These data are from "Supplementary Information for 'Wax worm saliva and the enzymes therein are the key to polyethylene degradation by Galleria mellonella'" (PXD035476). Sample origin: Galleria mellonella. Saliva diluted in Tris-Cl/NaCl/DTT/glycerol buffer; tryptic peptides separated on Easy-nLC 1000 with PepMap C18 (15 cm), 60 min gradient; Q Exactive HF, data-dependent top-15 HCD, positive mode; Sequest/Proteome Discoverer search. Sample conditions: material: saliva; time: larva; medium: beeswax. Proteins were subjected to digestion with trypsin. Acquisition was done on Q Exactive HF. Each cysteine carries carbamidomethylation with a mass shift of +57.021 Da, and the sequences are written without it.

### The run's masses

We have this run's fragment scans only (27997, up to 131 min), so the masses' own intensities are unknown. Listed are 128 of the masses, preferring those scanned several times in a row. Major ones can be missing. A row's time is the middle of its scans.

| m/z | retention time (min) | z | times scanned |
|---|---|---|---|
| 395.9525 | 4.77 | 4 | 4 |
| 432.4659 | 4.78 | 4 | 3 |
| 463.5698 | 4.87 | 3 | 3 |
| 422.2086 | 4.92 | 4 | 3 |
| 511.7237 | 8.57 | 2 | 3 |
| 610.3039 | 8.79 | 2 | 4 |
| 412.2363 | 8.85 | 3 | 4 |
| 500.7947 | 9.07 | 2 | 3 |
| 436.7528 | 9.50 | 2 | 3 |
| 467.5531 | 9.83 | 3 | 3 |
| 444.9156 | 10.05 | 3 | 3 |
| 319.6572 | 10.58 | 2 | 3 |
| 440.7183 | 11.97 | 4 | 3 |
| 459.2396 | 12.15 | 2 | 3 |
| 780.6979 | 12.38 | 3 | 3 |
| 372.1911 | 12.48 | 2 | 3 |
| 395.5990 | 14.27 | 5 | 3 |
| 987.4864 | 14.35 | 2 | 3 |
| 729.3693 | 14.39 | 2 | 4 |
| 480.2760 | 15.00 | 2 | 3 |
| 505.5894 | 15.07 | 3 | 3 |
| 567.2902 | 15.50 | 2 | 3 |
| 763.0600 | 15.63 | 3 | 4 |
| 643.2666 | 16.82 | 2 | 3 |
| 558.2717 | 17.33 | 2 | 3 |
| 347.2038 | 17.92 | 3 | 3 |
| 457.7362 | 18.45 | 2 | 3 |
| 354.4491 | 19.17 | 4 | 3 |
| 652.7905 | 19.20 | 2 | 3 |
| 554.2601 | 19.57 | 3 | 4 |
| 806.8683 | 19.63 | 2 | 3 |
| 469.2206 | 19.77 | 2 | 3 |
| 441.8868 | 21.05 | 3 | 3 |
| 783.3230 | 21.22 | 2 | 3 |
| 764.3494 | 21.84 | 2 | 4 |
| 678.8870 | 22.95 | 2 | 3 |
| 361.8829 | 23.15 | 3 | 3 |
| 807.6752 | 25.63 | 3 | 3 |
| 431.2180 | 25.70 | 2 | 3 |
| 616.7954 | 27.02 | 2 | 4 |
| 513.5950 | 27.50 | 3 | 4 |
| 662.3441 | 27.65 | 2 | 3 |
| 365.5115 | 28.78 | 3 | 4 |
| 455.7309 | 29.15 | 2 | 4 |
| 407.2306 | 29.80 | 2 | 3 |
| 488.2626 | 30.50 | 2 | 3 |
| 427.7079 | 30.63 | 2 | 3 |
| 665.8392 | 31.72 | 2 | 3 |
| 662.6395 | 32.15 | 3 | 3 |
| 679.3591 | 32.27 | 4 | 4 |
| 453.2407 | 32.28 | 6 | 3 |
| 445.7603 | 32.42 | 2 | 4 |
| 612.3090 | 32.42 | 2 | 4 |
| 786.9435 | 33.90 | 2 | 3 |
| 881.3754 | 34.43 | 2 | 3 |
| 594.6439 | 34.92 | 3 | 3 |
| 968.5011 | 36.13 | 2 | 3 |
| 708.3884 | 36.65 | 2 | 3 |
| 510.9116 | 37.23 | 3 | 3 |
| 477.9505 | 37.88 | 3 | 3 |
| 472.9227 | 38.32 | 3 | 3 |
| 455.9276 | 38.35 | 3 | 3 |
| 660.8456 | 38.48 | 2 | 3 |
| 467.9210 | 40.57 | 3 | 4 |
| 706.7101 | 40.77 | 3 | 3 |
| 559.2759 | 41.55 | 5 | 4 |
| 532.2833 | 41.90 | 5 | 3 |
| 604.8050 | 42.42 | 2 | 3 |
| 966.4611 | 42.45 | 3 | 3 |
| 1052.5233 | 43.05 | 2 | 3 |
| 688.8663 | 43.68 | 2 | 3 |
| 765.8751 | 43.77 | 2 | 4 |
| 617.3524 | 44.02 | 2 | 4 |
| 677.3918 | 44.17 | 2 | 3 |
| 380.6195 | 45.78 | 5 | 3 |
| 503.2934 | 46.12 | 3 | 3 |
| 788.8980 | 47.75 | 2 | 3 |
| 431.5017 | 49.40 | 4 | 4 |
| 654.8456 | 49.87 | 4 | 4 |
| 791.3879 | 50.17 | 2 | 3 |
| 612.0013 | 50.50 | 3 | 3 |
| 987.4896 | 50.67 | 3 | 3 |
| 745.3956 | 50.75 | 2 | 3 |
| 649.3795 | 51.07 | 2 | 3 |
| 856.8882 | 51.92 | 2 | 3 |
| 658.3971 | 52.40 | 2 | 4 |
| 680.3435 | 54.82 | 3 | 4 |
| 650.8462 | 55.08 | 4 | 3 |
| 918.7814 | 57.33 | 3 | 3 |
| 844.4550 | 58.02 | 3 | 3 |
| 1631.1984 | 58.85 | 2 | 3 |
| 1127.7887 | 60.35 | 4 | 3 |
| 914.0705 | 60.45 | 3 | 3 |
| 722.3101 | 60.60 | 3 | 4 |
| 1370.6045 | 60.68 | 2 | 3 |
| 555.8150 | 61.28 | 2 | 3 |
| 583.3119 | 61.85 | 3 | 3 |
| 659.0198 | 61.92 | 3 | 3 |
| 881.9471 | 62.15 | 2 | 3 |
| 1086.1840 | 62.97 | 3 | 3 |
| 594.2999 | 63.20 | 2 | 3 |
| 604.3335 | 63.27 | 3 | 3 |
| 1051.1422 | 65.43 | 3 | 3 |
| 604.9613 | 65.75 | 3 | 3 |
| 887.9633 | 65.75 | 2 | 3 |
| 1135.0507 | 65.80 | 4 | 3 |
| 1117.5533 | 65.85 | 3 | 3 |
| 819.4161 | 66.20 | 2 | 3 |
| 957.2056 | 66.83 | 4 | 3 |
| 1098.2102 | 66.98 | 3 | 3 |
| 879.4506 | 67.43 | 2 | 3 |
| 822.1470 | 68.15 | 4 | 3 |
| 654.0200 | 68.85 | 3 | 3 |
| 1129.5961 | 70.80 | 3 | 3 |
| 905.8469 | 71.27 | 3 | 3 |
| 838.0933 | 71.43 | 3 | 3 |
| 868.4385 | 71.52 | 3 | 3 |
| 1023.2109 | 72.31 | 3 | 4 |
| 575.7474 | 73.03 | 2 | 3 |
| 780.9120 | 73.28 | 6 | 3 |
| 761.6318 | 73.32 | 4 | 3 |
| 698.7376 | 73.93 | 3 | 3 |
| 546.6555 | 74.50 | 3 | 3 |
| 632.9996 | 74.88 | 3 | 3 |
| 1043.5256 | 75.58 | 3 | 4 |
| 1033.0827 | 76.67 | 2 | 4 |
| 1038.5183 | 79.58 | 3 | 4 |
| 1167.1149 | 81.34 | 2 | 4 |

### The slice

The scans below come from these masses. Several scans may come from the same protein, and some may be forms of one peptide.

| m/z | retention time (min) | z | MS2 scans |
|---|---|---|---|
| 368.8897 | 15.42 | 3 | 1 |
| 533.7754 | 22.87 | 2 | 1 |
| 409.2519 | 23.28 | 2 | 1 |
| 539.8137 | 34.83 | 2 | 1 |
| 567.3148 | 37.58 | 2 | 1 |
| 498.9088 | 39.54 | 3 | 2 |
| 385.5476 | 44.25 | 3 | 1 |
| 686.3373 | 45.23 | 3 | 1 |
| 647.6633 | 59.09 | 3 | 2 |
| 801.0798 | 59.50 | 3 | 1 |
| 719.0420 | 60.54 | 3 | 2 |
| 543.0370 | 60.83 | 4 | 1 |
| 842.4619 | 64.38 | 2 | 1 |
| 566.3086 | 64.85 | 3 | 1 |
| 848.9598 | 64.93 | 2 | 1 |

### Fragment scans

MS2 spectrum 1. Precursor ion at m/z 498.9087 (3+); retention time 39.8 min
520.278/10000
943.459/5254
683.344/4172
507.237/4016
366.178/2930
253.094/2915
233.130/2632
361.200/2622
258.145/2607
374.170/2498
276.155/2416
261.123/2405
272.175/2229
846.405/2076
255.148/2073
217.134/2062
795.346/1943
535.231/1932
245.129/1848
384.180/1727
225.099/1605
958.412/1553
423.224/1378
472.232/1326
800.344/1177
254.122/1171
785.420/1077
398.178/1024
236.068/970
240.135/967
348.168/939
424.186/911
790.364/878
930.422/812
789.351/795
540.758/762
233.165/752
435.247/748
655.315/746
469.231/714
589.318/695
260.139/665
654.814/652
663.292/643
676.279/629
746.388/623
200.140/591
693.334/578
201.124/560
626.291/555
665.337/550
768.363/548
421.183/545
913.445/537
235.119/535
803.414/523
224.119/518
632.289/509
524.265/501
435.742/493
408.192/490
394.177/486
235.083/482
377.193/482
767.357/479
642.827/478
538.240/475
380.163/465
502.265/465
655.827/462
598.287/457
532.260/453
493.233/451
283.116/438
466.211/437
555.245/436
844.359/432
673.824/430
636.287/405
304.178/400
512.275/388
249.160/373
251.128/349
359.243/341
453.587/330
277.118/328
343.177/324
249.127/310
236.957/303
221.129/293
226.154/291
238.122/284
Peaks accounted for: 276.155 is y2+, 423.224 is y3+, 520.278 is y4+, 683.344 is y5+, 846.405 is y6+, 943.459 is y7+, 472.232 is y7++, 540.758 is y8++, 654.814 is y10++, 258.145 is y2-H2O+, 502.265 is y4-H2O+, 665.337 is y5-H2O+, 272.175 is a2+, 493.233 is precursor-NH3+++, 366.178 is internal IDH, 374.170 is internal PFE, 408.192 is internal YPF, 424.186 is internal PYY, 655.315 is y10++ 13C
Candidate sequences: {"WIDHPYYPFEK": "firm, 99%"}

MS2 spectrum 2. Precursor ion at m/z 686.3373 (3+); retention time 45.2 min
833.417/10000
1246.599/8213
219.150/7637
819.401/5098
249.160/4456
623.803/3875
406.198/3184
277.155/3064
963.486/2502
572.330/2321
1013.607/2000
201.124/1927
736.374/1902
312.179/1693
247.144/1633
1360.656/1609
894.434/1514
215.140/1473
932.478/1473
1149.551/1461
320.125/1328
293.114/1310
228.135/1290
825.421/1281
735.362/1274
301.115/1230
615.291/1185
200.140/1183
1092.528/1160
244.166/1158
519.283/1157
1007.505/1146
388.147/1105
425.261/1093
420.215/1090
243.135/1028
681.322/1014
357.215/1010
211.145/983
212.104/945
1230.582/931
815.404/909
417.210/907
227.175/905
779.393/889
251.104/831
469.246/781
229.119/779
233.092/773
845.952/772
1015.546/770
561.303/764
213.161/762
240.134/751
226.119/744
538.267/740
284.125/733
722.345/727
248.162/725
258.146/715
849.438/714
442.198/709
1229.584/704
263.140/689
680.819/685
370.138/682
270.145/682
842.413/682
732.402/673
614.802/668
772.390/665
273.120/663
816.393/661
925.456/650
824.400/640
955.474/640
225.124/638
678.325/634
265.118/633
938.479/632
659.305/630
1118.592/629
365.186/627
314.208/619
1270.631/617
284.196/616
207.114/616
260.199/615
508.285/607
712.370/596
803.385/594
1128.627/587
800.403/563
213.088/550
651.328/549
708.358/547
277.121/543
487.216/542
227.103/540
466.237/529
Peaks accounted for: 312.179 is y2+, 425.261 is y3+, 572.330 is y4+, 849.438 is y6+, 963.486 is y7+, 1092.528 is y8+, 1149.551 is y9+, 1246.599 is y10+, 623.803 is y10++, 1360.656 is y11+, 680.819 is y11++, 824.400 is y14++, 955.474 is y16++, 247.144 is b2+, 1229.584 is y10-NH3+, 614.802 is y10-H2O++, 615.291 is y10-NH3++, 815.404 is y14-H2O++, 219.150 is a2+, 284.125 is internal PGE, 301.115 is internal GEN, 538.267 is internal NYFI, 681.322 is y11++ 13C, 1230.582 is y10-NH3+ 13C
Candidate sequences: {"FVYSSLNPGENNYFIHR": "firm, 99%"}

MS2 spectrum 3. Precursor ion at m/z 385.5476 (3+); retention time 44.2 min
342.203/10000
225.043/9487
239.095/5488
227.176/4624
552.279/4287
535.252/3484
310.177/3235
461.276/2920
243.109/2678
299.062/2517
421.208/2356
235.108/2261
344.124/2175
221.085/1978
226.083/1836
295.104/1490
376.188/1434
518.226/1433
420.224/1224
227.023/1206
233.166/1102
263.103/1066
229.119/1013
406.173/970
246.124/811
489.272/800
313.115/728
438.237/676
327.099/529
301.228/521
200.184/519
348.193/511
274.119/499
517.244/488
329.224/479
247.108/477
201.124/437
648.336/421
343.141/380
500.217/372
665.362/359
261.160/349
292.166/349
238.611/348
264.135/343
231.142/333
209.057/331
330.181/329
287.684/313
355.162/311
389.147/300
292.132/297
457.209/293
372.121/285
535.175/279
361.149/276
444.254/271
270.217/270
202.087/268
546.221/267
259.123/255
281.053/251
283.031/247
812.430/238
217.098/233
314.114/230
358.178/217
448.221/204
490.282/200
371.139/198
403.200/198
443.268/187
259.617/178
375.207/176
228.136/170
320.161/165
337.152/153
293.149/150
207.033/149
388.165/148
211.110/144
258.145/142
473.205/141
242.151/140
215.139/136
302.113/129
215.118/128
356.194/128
Peaks accounted for: none
Candidate sequences: not identified

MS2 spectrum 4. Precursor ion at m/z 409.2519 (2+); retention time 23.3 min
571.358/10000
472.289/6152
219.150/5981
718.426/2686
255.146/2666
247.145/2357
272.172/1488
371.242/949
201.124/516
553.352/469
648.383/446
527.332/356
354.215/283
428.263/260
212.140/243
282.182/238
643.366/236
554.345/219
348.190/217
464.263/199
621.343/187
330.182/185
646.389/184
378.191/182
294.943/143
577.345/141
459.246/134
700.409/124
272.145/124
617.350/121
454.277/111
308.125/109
Peaks accounted for: 272.172 is y2+, 371.242 is y3+, 472.289 is y4+, 571.358 is y5+, 718.426 is y6+, 247.145 is b2+, 255.146 is y2-NH3+, 354.215 is y3-NH3+, 454.277 is y4-H2O+, 553.352 is y5-H2O+, 700.409 is y6-H2O+, 219.150 is a2+, 201.124 is internal VT, 330.182 is internal FVT-H2O, 348.190 is internal FVT
Candidate sequences: {"VFVTVPR": "firm, 99%"}

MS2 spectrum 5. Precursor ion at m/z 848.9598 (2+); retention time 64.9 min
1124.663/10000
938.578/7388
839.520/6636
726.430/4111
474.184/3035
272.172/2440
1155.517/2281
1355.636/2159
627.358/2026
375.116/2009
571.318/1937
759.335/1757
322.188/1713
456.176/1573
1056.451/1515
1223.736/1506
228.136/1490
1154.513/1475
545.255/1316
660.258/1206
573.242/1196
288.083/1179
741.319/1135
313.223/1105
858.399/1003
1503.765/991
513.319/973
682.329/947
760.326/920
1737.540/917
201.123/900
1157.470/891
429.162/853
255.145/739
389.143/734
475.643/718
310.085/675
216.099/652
Peaks accounted for: 272.172 is y2+, 513.319 is y4+, 627.358 is y5+, 726.430 is y6+, 839.520 is y7+, 938.578 is y8+, 1124.663 is y9+, 1223.736 is y10+, 474.184 is b5+, 573.242 is b6+, 759.335 is b7+, 858.399 is b8+, 255.145 is y2-NH3+, 456.176 is b5-H2O+, 741.319 is b7-H2O+, 545.255 is a6+, 288.083 is internal GDD, 375.116 is internal SGDD
Candidate sequences: {"VSGDDVWVLVNQIPR": "firm, 99%"}

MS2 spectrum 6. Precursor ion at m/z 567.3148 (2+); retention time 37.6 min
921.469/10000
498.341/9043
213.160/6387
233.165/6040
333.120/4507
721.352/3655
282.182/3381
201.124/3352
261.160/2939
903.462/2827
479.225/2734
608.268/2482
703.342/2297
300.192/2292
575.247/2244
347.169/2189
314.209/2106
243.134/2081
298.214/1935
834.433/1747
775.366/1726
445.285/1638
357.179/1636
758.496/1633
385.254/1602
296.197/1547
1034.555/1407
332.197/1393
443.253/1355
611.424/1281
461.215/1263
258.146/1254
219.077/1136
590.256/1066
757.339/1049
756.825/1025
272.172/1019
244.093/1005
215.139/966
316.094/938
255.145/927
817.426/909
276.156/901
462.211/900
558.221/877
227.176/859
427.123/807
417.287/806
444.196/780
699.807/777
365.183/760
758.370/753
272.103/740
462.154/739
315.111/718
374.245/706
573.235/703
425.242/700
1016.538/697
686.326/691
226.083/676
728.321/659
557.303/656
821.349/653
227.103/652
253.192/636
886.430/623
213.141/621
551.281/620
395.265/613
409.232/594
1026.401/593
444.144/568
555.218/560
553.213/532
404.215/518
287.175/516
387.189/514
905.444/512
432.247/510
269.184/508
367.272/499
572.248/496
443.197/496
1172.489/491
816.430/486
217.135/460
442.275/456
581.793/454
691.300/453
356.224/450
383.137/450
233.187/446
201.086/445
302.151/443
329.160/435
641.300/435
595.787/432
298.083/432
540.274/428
Peaks accounted for: 276.156 is y2+, 921.469 is y7+, 1034.555 is y8+, 213.160 is b2+, 314.209 is b3+, 443.253 is b4+, 258.146 is y2-H2O+, 903.462 is y7-H2O+, 1016.538 is y8-H2O+, 296.197 is b3-H2O+, 425.242 is b4-H2O+
Candidate sequences: {"VLTEKWTEK": "fair, 65%"}

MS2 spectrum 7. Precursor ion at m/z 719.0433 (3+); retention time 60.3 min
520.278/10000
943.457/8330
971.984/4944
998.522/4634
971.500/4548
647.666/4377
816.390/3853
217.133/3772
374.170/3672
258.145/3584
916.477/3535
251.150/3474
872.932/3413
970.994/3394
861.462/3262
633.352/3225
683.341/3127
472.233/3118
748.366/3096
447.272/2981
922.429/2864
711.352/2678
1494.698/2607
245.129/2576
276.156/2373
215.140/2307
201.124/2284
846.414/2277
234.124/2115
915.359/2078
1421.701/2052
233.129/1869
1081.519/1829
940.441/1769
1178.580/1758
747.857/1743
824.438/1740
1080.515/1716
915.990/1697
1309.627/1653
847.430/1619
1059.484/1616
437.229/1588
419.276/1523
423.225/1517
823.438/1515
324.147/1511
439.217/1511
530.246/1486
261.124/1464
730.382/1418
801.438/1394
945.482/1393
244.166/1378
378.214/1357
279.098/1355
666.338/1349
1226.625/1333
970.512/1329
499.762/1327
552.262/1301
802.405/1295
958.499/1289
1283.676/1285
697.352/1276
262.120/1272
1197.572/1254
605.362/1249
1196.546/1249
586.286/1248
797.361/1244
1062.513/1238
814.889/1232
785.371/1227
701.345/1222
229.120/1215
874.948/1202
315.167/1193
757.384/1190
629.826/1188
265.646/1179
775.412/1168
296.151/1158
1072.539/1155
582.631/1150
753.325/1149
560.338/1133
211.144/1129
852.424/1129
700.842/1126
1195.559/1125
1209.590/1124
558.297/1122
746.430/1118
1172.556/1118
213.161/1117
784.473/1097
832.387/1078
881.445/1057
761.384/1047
Compared with scan 1, the neutral mass is about 660.40 Da heavier. Shared peaks include that scan's y2+, y3+, y4+, y5+, y6+, y7+ and y7++.
Peaks accounted for: 276.156 is y2+, 423.225 is y3+, 520.278 is y4+, 683.341 is y5+, 846.414 is y6+, 943.457 is y7+, 472.233 is y7++, 1080.515 is y8+, 1195.559 is y9+, 1494.698 is y11+, 747.857 is y11++, 816.390 is y12++, 872.932 is y13++, 970.994 is y15++, 647.666 is y15+++, 215.140 is b2+, 258.145 is y2-H2O+, 1062.513 is y8-H2O+, 374.170 is internal PFE, 437.229 is internal LHW, 447.272 is internal PVLH, 552.262 is internal HWID, 633.352 is internal PVLHW, 971.500 is y15++ 13C, 1081.519 is y8+ 13C
Candidate sequences: {"TIPVLHWIDHPYYPFEK": "firm, 99%"}

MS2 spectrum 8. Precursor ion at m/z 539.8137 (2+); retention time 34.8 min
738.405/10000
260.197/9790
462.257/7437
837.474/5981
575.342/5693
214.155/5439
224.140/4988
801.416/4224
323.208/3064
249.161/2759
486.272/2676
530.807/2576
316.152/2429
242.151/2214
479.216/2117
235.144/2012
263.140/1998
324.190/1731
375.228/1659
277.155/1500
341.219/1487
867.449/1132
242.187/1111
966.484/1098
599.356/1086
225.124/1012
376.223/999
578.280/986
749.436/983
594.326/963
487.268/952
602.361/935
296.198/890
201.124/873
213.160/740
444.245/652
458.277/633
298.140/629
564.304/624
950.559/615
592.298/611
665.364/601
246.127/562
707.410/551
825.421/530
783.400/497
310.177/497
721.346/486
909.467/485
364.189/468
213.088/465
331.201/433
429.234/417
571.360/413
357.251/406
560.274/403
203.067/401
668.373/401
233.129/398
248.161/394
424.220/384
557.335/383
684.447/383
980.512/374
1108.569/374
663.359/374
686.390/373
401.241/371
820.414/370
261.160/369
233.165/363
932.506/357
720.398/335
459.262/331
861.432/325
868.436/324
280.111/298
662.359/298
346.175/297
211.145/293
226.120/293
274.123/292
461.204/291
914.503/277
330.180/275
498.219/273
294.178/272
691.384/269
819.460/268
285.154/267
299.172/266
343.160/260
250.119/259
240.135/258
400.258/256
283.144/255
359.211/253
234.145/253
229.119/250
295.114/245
Peaks accounted for: 260.197 is y2+, 375.228 is y3+, 462.257 is y4+, 575.342 is y5+, 738.405 is y6+, 837.474 is y7+, 950.559 is y8+, 242.151 is b2+, 341.219 is b3+, 932.506 is b8+, 242.187 is y2-H2O+, 444.245 is y4-H2O+, 557.335 is y5-H2O+, 720.398 is y6-H2O+, 819.460 is y7-H2O+, 224.140 is b2-H2O+, 225.124 is b2-NH3+, 323.208 is b3-H2O+, 324.190 is b3-NH3+, 486.272 is b4-H2O+, 599.356 is b5-H2O+, 686.390 is b6-H2O+, 801.416 is b7-H2O+, 914.503 is b8-H2O+, 214.155 is a2+, 530.807 is precursor-H2O++, 201.124 is internal IS, 203.067 is internal SD, 213.160 is internal LV, 229.119 is internal DL, 235.144 is internal VY-CO, 249.161 is internal YI-CO, 263.140 is internal VY, 277.155 is internal YI, 298.140 is internal ISD-H2O, 316.152 is internal ISD, 346.175 is internal YIS-H2O, 364.189 is internal YIS, 376.223 is internal LVY, 429.234 is internal ISDL, 479.216 is internal YISD
Candidate sequences: {"QLVYISDLK": "firm, 99%"}

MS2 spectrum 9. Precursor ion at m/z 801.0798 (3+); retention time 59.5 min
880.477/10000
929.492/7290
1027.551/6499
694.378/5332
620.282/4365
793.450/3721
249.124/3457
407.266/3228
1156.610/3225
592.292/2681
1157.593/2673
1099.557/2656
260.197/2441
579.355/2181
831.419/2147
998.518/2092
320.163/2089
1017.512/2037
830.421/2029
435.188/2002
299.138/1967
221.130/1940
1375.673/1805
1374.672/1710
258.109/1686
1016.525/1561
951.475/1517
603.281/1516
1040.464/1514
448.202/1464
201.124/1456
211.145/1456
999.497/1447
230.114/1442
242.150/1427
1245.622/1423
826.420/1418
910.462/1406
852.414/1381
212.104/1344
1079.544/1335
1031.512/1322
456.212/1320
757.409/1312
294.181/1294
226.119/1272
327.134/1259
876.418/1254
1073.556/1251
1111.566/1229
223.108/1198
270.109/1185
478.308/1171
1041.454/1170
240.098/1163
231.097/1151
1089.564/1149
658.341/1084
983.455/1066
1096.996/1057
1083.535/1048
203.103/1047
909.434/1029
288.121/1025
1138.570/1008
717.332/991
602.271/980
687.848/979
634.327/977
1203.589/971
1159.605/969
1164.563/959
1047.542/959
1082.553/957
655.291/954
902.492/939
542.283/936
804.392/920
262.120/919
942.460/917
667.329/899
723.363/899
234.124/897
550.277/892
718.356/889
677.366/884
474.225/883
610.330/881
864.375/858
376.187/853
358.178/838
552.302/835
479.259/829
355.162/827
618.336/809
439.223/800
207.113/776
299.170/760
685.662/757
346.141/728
Peaks accounted for: 260.197 is y2+, 407.266 is y3+, 478.308 is y4+, 579.355 is y5+, 694.378 is y6+, 793.450 is y7+, 880.477 is y8+, 1027.551 is y9+, 1156.610 is y10+, 320.163 is b3+, 620.282 is b5+, 717.332 is b6+, 830.421 is b7+, 929.492 is b8+, 1016.525 is b9+, 1245.622 is b11+, 1374.672 is b12+, 687.848 is b12++, 1138.570 is y10-H2O+, 951.475 is y17-NH3++, 602.271 is b5-H2O+, 998.518 is b9-H2O+, 1099.557 is b10-H2O+, 550.277 is b10-H2O++, 592.292 is a5+, 211.145 is internal PL, 212.104 is internal TQ-H2O, 230.114 is internal TQ, 240.098 is internal QE-H2O, 258.109 is internal QE, 270.109 is internal DTA-H2O, 288.121 is internal DTA, 435.188 is internal DTAF, 448.202 is internal FYH, 831.419 is b7+ 13C, 1375.673 is b12+ 13C
Candidate sequences: {"TAFYHPLVSTQEFSVDTAFLK": "firm, 98%"}

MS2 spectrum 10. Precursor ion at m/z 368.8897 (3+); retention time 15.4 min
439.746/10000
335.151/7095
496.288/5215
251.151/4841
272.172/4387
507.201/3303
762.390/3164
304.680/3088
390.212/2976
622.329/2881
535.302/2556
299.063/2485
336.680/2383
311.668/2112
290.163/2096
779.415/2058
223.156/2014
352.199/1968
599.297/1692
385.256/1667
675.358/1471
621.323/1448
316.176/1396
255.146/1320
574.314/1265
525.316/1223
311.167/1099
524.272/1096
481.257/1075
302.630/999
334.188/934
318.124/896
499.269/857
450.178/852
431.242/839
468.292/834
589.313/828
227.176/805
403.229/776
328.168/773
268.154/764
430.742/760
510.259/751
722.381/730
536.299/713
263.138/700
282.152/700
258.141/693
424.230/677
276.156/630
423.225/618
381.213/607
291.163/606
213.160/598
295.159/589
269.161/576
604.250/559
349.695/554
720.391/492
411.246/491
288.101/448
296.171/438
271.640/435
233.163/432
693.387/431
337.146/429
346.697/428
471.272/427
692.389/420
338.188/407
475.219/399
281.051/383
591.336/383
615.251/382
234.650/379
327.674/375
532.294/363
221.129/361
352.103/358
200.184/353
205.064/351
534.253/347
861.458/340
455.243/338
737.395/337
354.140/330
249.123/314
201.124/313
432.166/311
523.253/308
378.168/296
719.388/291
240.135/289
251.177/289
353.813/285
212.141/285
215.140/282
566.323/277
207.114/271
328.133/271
Peaks accounted for: 272.172 is y2+, 591.336 is y4+, 296.171 is y4++, 692.389 is y5+, 346.697 is y5++, 779.415 is y6+, 390.212 is y6++, 439.746 is y7++, 496.288 is y8++, 227.176 is b2+, 255.146 is y2-NH3+, 411.246 is y3-NH3+, 574.314 is y4-NH3+, 675.358 is y5-NH3+, 762.390 is y6-NH3+, 861.458 is y7-NH3+, 430.742 is y7-H2O++, 431.242 is y7-H2O++ 13C
Candidate sequences: {"LLVSTYRPR": "firm, 99%"}

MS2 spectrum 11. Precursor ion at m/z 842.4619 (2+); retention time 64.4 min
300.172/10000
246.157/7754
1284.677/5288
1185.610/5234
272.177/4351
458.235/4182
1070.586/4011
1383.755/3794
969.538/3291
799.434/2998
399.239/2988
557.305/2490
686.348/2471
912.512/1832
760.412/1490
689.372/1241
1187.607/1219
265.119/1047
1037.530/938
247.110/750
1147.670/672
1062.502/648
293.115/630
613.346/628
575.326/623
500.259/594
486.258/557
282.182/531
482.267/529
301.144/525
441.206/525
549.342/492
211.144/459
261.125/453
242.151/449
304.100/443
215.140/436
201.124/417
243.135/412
Peaks accounted for: 246.157 is y2+, 458.235 is y4+, 557.305 is y5+, 686.348 is y6+, 799.434 is y7+, 912.512 is y8+, 969.538 is y9+, 1070.586 is y10+, 1185.610 is y11+, 1284.677 is y12+, 1383.755 is y13+, 300.172 is b2+, 399.239 is b3+, 613.346 is b5+, 441.206 is y4-NH3+, 272.177 is a2+, 215.140 is internal LE-CO, 243.135 is internal LE
Candidate sequences: {"LWVVDTGLLEVPDAR via the M+1 peak": "firm, 99%"}

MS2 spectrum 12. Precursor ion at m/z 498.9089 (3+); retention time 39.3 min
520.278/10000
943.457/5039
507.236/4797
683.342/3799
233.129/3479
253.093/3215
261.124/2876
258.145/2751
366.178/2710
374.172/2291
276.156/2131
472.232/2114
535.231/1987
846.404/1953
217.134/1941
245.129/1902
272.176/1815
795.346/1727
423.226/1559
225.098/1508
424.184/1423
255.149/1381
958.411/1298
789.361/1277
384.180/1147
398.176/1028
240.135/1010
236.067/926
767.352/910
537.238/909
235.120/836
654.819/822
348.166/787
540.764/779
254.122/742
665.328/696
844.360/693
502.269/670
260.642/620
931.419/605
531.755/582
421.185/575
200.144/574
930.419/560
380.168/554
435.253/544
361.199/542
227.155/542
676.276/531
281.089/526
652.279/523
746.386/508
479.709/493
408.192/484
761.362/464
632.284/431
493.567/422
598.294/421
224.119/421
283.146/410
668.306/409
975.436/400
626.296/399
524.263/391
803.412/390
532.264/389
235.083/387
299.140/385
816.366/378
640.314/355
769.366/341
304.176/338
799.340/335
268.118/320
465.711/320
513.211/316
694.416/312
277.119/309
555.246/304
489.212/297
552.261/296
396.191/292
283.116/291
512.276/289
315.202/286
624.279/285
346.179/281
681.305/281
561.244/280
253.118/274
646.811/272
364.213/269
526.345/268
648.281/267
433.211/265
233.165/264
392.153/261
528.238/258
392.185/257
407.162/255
The same precursor as scan 1. Shared peaks include that scan's y3+, y4+, y5+, y6+, y7+, y7++, y8++ and y10++.
Peaks accounted for: 276.156 is y2+, 423.226 is y3+, 520.278 is y4+, 260.642 is y4++, 683.342 is y5+, 846.404 is y6+, 943.457 is y7+, 472.232 is y7++, 540.764 is y8++, 654.819 is y10++, 552.261 is b4+, 975.436 is b7+, 258.145 is y2-H2O+, 502.269 is y4-H2O+, 665.328 is y5-H2O+, 531.755 is y8-H2O++, 272.176 is a2+, 524.263 is a4+, 366.178 is internal IDH, 374.172 is internal PFE, 408.192 is internal YPF, 513.211 is internal DHPY, 537.238 is internal YPFE, 561.244 is internal HPYY, 668.306 is internal PYYPF
Candidate sequences: {"WIDHPYYPFEK": "firm, 99%"}

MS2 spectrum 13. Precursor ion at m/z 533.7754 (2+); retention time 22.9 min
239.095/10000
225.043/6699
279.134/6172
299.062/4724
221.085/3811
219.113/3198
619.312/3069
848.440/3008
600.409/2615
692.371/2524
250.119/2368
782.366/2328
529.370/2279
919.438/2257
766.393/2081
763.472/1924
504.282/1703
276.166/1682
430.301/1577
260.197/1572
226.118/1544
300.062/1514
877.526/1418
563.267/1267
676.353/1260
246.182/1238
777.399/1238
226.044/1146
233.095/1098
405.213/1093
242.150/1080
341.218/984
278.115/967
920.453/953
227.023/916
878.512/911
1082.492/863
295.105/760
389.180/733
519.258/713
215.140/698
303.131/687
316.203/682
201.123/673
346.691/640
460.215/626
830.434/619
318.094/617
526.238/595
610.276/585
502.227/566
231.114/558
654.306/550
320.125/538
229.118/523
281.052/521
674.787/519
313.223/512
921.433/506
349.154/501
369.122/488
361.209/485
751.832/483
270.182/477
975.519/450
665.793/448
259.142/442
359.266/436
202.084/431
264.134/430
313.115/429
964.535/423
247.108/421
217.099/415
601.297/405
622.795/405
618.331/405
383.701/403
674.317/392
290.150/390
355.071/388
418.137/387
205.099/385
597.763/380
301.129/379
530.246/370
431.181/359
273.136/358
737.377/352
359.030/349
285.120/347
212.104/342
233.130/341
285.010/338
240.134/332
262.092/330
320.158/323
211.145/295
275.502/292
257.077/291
Peaks accounted for: 246.182 is y2+, 361.209 is y3+, 563.267 is y5+, 676.353 is y6+, 777.399 is y7+, 848.440 is y8+, 219.113 is b2+, 290.150 is b3+, 504.282 is b5+, 273.136 is y5-H2O++, 830.434 is y8-H2O+
Candidate sequences: {"FAATLSDDVK": "good, 90%"}
Likely co-fragmented peptide: TSNYAVAVIK/2 at m/z 533.30, with 260.197 is y2+, 303.131 is b3+, 359.266 is y3+, 430.301 is y4+, 529.370 is y5+, 600.409 is y6+, 763.472 is y7+

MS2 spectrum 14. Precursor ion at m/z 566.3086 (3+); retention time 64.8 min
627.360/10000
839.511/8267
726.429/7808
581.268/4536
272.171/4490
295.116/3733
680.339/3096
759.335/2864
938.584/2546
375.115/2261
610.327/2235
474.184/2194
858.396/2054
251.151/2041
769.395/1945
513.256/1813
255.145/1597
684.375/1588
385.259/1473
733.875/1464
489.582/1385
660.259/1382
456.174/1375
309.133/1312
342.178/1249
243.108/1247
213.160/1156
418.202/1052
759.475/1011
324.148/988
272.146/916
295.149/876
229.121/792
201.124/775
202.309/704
The same neutral mass as scan 5, at another charge and at about the same time. The peaks in common include scan 5's b5+, b7+, b8+, y2+, y5+, y6+, y7+ and y8+.
Peaks accounted for: 272.171 is y2+, 385.259 is y3+, 627.360 is y5+, 726.429 is y6+, 839.511 is y7+, 938.584 is y8+, 474.184 is b5+, 759.335 is b7+, 858.396 is b8+, 255.145 is y2-NH3+, 610.327 is y5-NH3+, 456.174 is b5-H2O+, 213.160 is internal VL, 243.108 is internal NQ, 342.178 is internal VNQ, 375.115 is internal SGDD
Candidate sequences: {"VSGDDVWVLVNQIPR": "firm, 99%"}

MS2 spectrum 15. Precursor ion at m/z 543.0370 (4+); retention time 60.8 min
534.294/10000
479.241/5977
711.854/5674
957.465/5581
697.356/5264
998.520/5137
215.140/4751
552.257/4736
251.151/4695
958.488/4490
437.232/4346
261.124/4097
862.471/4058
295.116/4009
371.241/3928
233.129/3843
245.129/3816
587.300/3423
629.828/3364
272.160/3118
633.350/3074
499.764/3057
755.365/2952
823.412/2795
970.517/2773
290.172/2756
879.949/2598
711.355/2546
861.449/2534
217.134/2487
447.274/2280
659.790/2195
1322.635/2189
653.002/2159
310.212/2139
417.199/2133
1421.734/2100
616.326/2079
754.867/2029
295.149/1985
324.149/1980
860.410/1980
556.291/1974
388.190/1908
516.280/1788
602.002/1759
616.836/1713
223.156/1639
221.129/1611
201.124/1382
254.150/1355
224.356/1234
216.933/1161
Relative to scan 7, this peptide measures about 14.01 Da heavier. Shared peaks include scan 7's b2+. Moved by the same mass: that scan's y2+ to 290.172, y3+ to 437.232, y4+ to 534.294, y5+ to 697.356, y6+ to 860.410.
Peaks accounted for: 290.172 is y2+, 437.232 is y3+, 534.294 is y4+, 697.356 is y5+, 860.410 is y6+, 957.465 is y7+, 479.241 is y7++, 1322.635 is y10+, 754.867 is y11++, 879.949 is y13++, 215.140 is b2+, 272.160 is y2-H2O+, 516.280 is y4-H2O+, 310.212 is internal IPV, 388.190 is internal PFE(me), 447.274 is internal PVLH, 552.257 is internal HWID, 633.350 is internal PVLHW, 755.365 is y11++ 13C
Candidate sequences: {"TIPVLHWIDHPYYPFE(me)K": "good, 90%"}

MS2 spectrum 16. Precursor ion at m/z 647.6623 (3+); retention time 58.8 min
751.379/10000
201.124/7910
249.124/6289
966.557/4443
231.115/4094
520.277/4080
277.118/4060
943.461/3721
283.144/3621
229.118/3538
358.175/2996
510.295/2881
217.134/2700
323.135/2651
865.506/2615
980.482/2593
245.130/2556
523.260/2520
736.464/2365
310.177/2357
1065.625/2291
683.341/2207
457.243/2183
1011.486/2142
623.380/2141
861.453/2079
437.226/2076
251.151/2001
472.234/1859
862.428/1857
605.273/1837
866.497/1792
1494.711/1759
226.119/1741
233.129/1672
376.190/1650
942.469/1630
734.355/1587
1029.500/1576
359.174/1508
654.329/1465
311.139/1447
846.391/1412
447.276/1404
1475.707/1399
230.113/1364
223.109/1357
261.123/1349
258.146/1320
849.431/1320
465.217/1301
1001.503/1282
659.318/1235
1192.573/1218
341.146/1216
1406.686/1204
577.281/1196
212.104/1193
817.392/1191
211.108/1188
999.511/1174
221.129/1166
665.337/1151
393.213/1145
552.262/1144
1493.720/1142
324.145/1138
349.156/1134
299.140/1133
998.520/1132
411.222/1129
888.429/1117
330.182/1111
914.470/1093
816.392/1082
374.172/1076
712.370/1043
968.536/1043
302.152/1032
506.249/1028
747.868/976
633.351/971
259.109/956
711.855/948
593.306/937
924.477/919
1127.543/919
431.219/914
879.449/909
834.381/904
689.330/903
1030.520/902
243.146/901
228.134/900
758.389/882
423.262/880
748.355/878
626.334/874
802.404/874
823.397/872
Compared with scan 7, this peptide measures about 214.14 Da lighter. The peaks in common include scan 7's y4+, y5+, y7+, y7++, y11+, y11++ and y12++.
Peaks accounted for: 520.277 is y4+, 683.341 is y5+, 846.391 is y6+, 943.461 is y7+, 472.234 is y7++, 1494.711 is y11+, 747.868 is y11++, 816.392 is y12++, 447.276 is b4+, 633.351 is b5+, 861.453 is b7+, 998.520 is b8+, 258.146 is y2-H2O+, 665.337 is y5-H2O+
Candidate sequences: {"PVLHWIDHPYYPFEK": "good, 90%"}

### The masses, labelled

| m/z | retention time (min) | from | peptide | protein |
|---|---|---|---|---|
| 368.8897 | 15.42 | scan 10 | LLVSTYRPR | L-dopachrome tautomerase yellow-f2-like (A0ABM3M9L1) |
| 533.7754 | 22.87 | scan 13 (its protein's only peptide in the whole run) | FAATLSDDVK | Mesencephalic astrocyte-derived neurotrophic factor homolog (A0A6J1WXU0) (rests on one peptide) |
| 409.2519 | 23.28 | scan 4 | VFVTVPR | L-dopachrome tautomerase yellow-f2-like (A0ABM3M9L1) |
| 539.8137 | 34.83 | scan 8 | QLVYISDLK | L-dopachrome tautomerase yellow-f2-like (A0ABM3M9L1) |
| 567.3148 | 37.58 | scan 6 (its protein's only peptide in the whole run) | VLTEKWTEK (uncertain) | Uncharacterized protein LOC113517011 (A0ABM3MZD4), if the peptide is right (rests on one peptide) |
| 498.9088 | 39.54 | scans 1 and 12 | WIDHPYYPFEK | Aldo-keto reductase AKR2E4-like (A0ABM3N0R4) |
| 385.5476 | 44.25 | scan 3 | unknown | - |
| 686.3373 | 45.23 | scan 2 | FVYSSLNPGENNYFIHR | L-dopachrome tautomerase yellow-f2-like (A0ABM3M9L1) |
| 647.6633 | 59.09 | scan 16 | PVLHWIDHPYYPFEK | Aldo-keto reductase AKR2E4-like (A0ABM3N0R4) |
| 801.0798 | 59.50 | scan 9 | TAFYHPLVSTQEFSVDTAFLK | L-dopachrome tautomerase yellow-f2-like (A0ABM3M9L1) |
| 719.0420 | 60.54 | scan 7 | TIPVLHWIDHPYYPFEK | Aldo-keto reductase AKR2E4-like (A0ABM3N0R4) |
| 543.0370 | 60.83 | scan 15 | TIPVLHWIDHPYYPFE(me)K | Aldo-keto reductase AKR2E4-like (A0ABM3N0R4) |
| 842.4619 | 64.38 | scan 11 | LWVVDTGLLEVPDAR via the M+1 peak | L-dopachrome tautomerase yellow-f2-like (A0ABM3M9L1) |
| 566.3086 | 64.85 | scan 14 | VSGDDVWVLVNQIPR | L-dopachrome tautomerase yellow-f2-like (A0ABM3M9L1) |
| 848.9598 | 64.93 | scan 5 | VSGDDVWVLVNQIPR | L-dopachrome tautomerase yellow-f2-like (A0ABM3M9L1) |

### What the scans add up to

- Scans 1, 7, 12, 15 and 16: 3 peptides of Aldo-keto reductase AKR2E4-like (LOC113514035, A0ABM3N0R4). These scans cover residues 319-335 of its 338 residues.
- Scans 2, 4, 5, 8, 9, 10, 11 and 14: 7 peptides of L-dopachrome tautomerase yellow-f2-like (LOC113514800, A0ABM3M9L1). These scans cover residues 90-96, 129-137, 144-158, 278-298 and 365-405 of its 420 residues.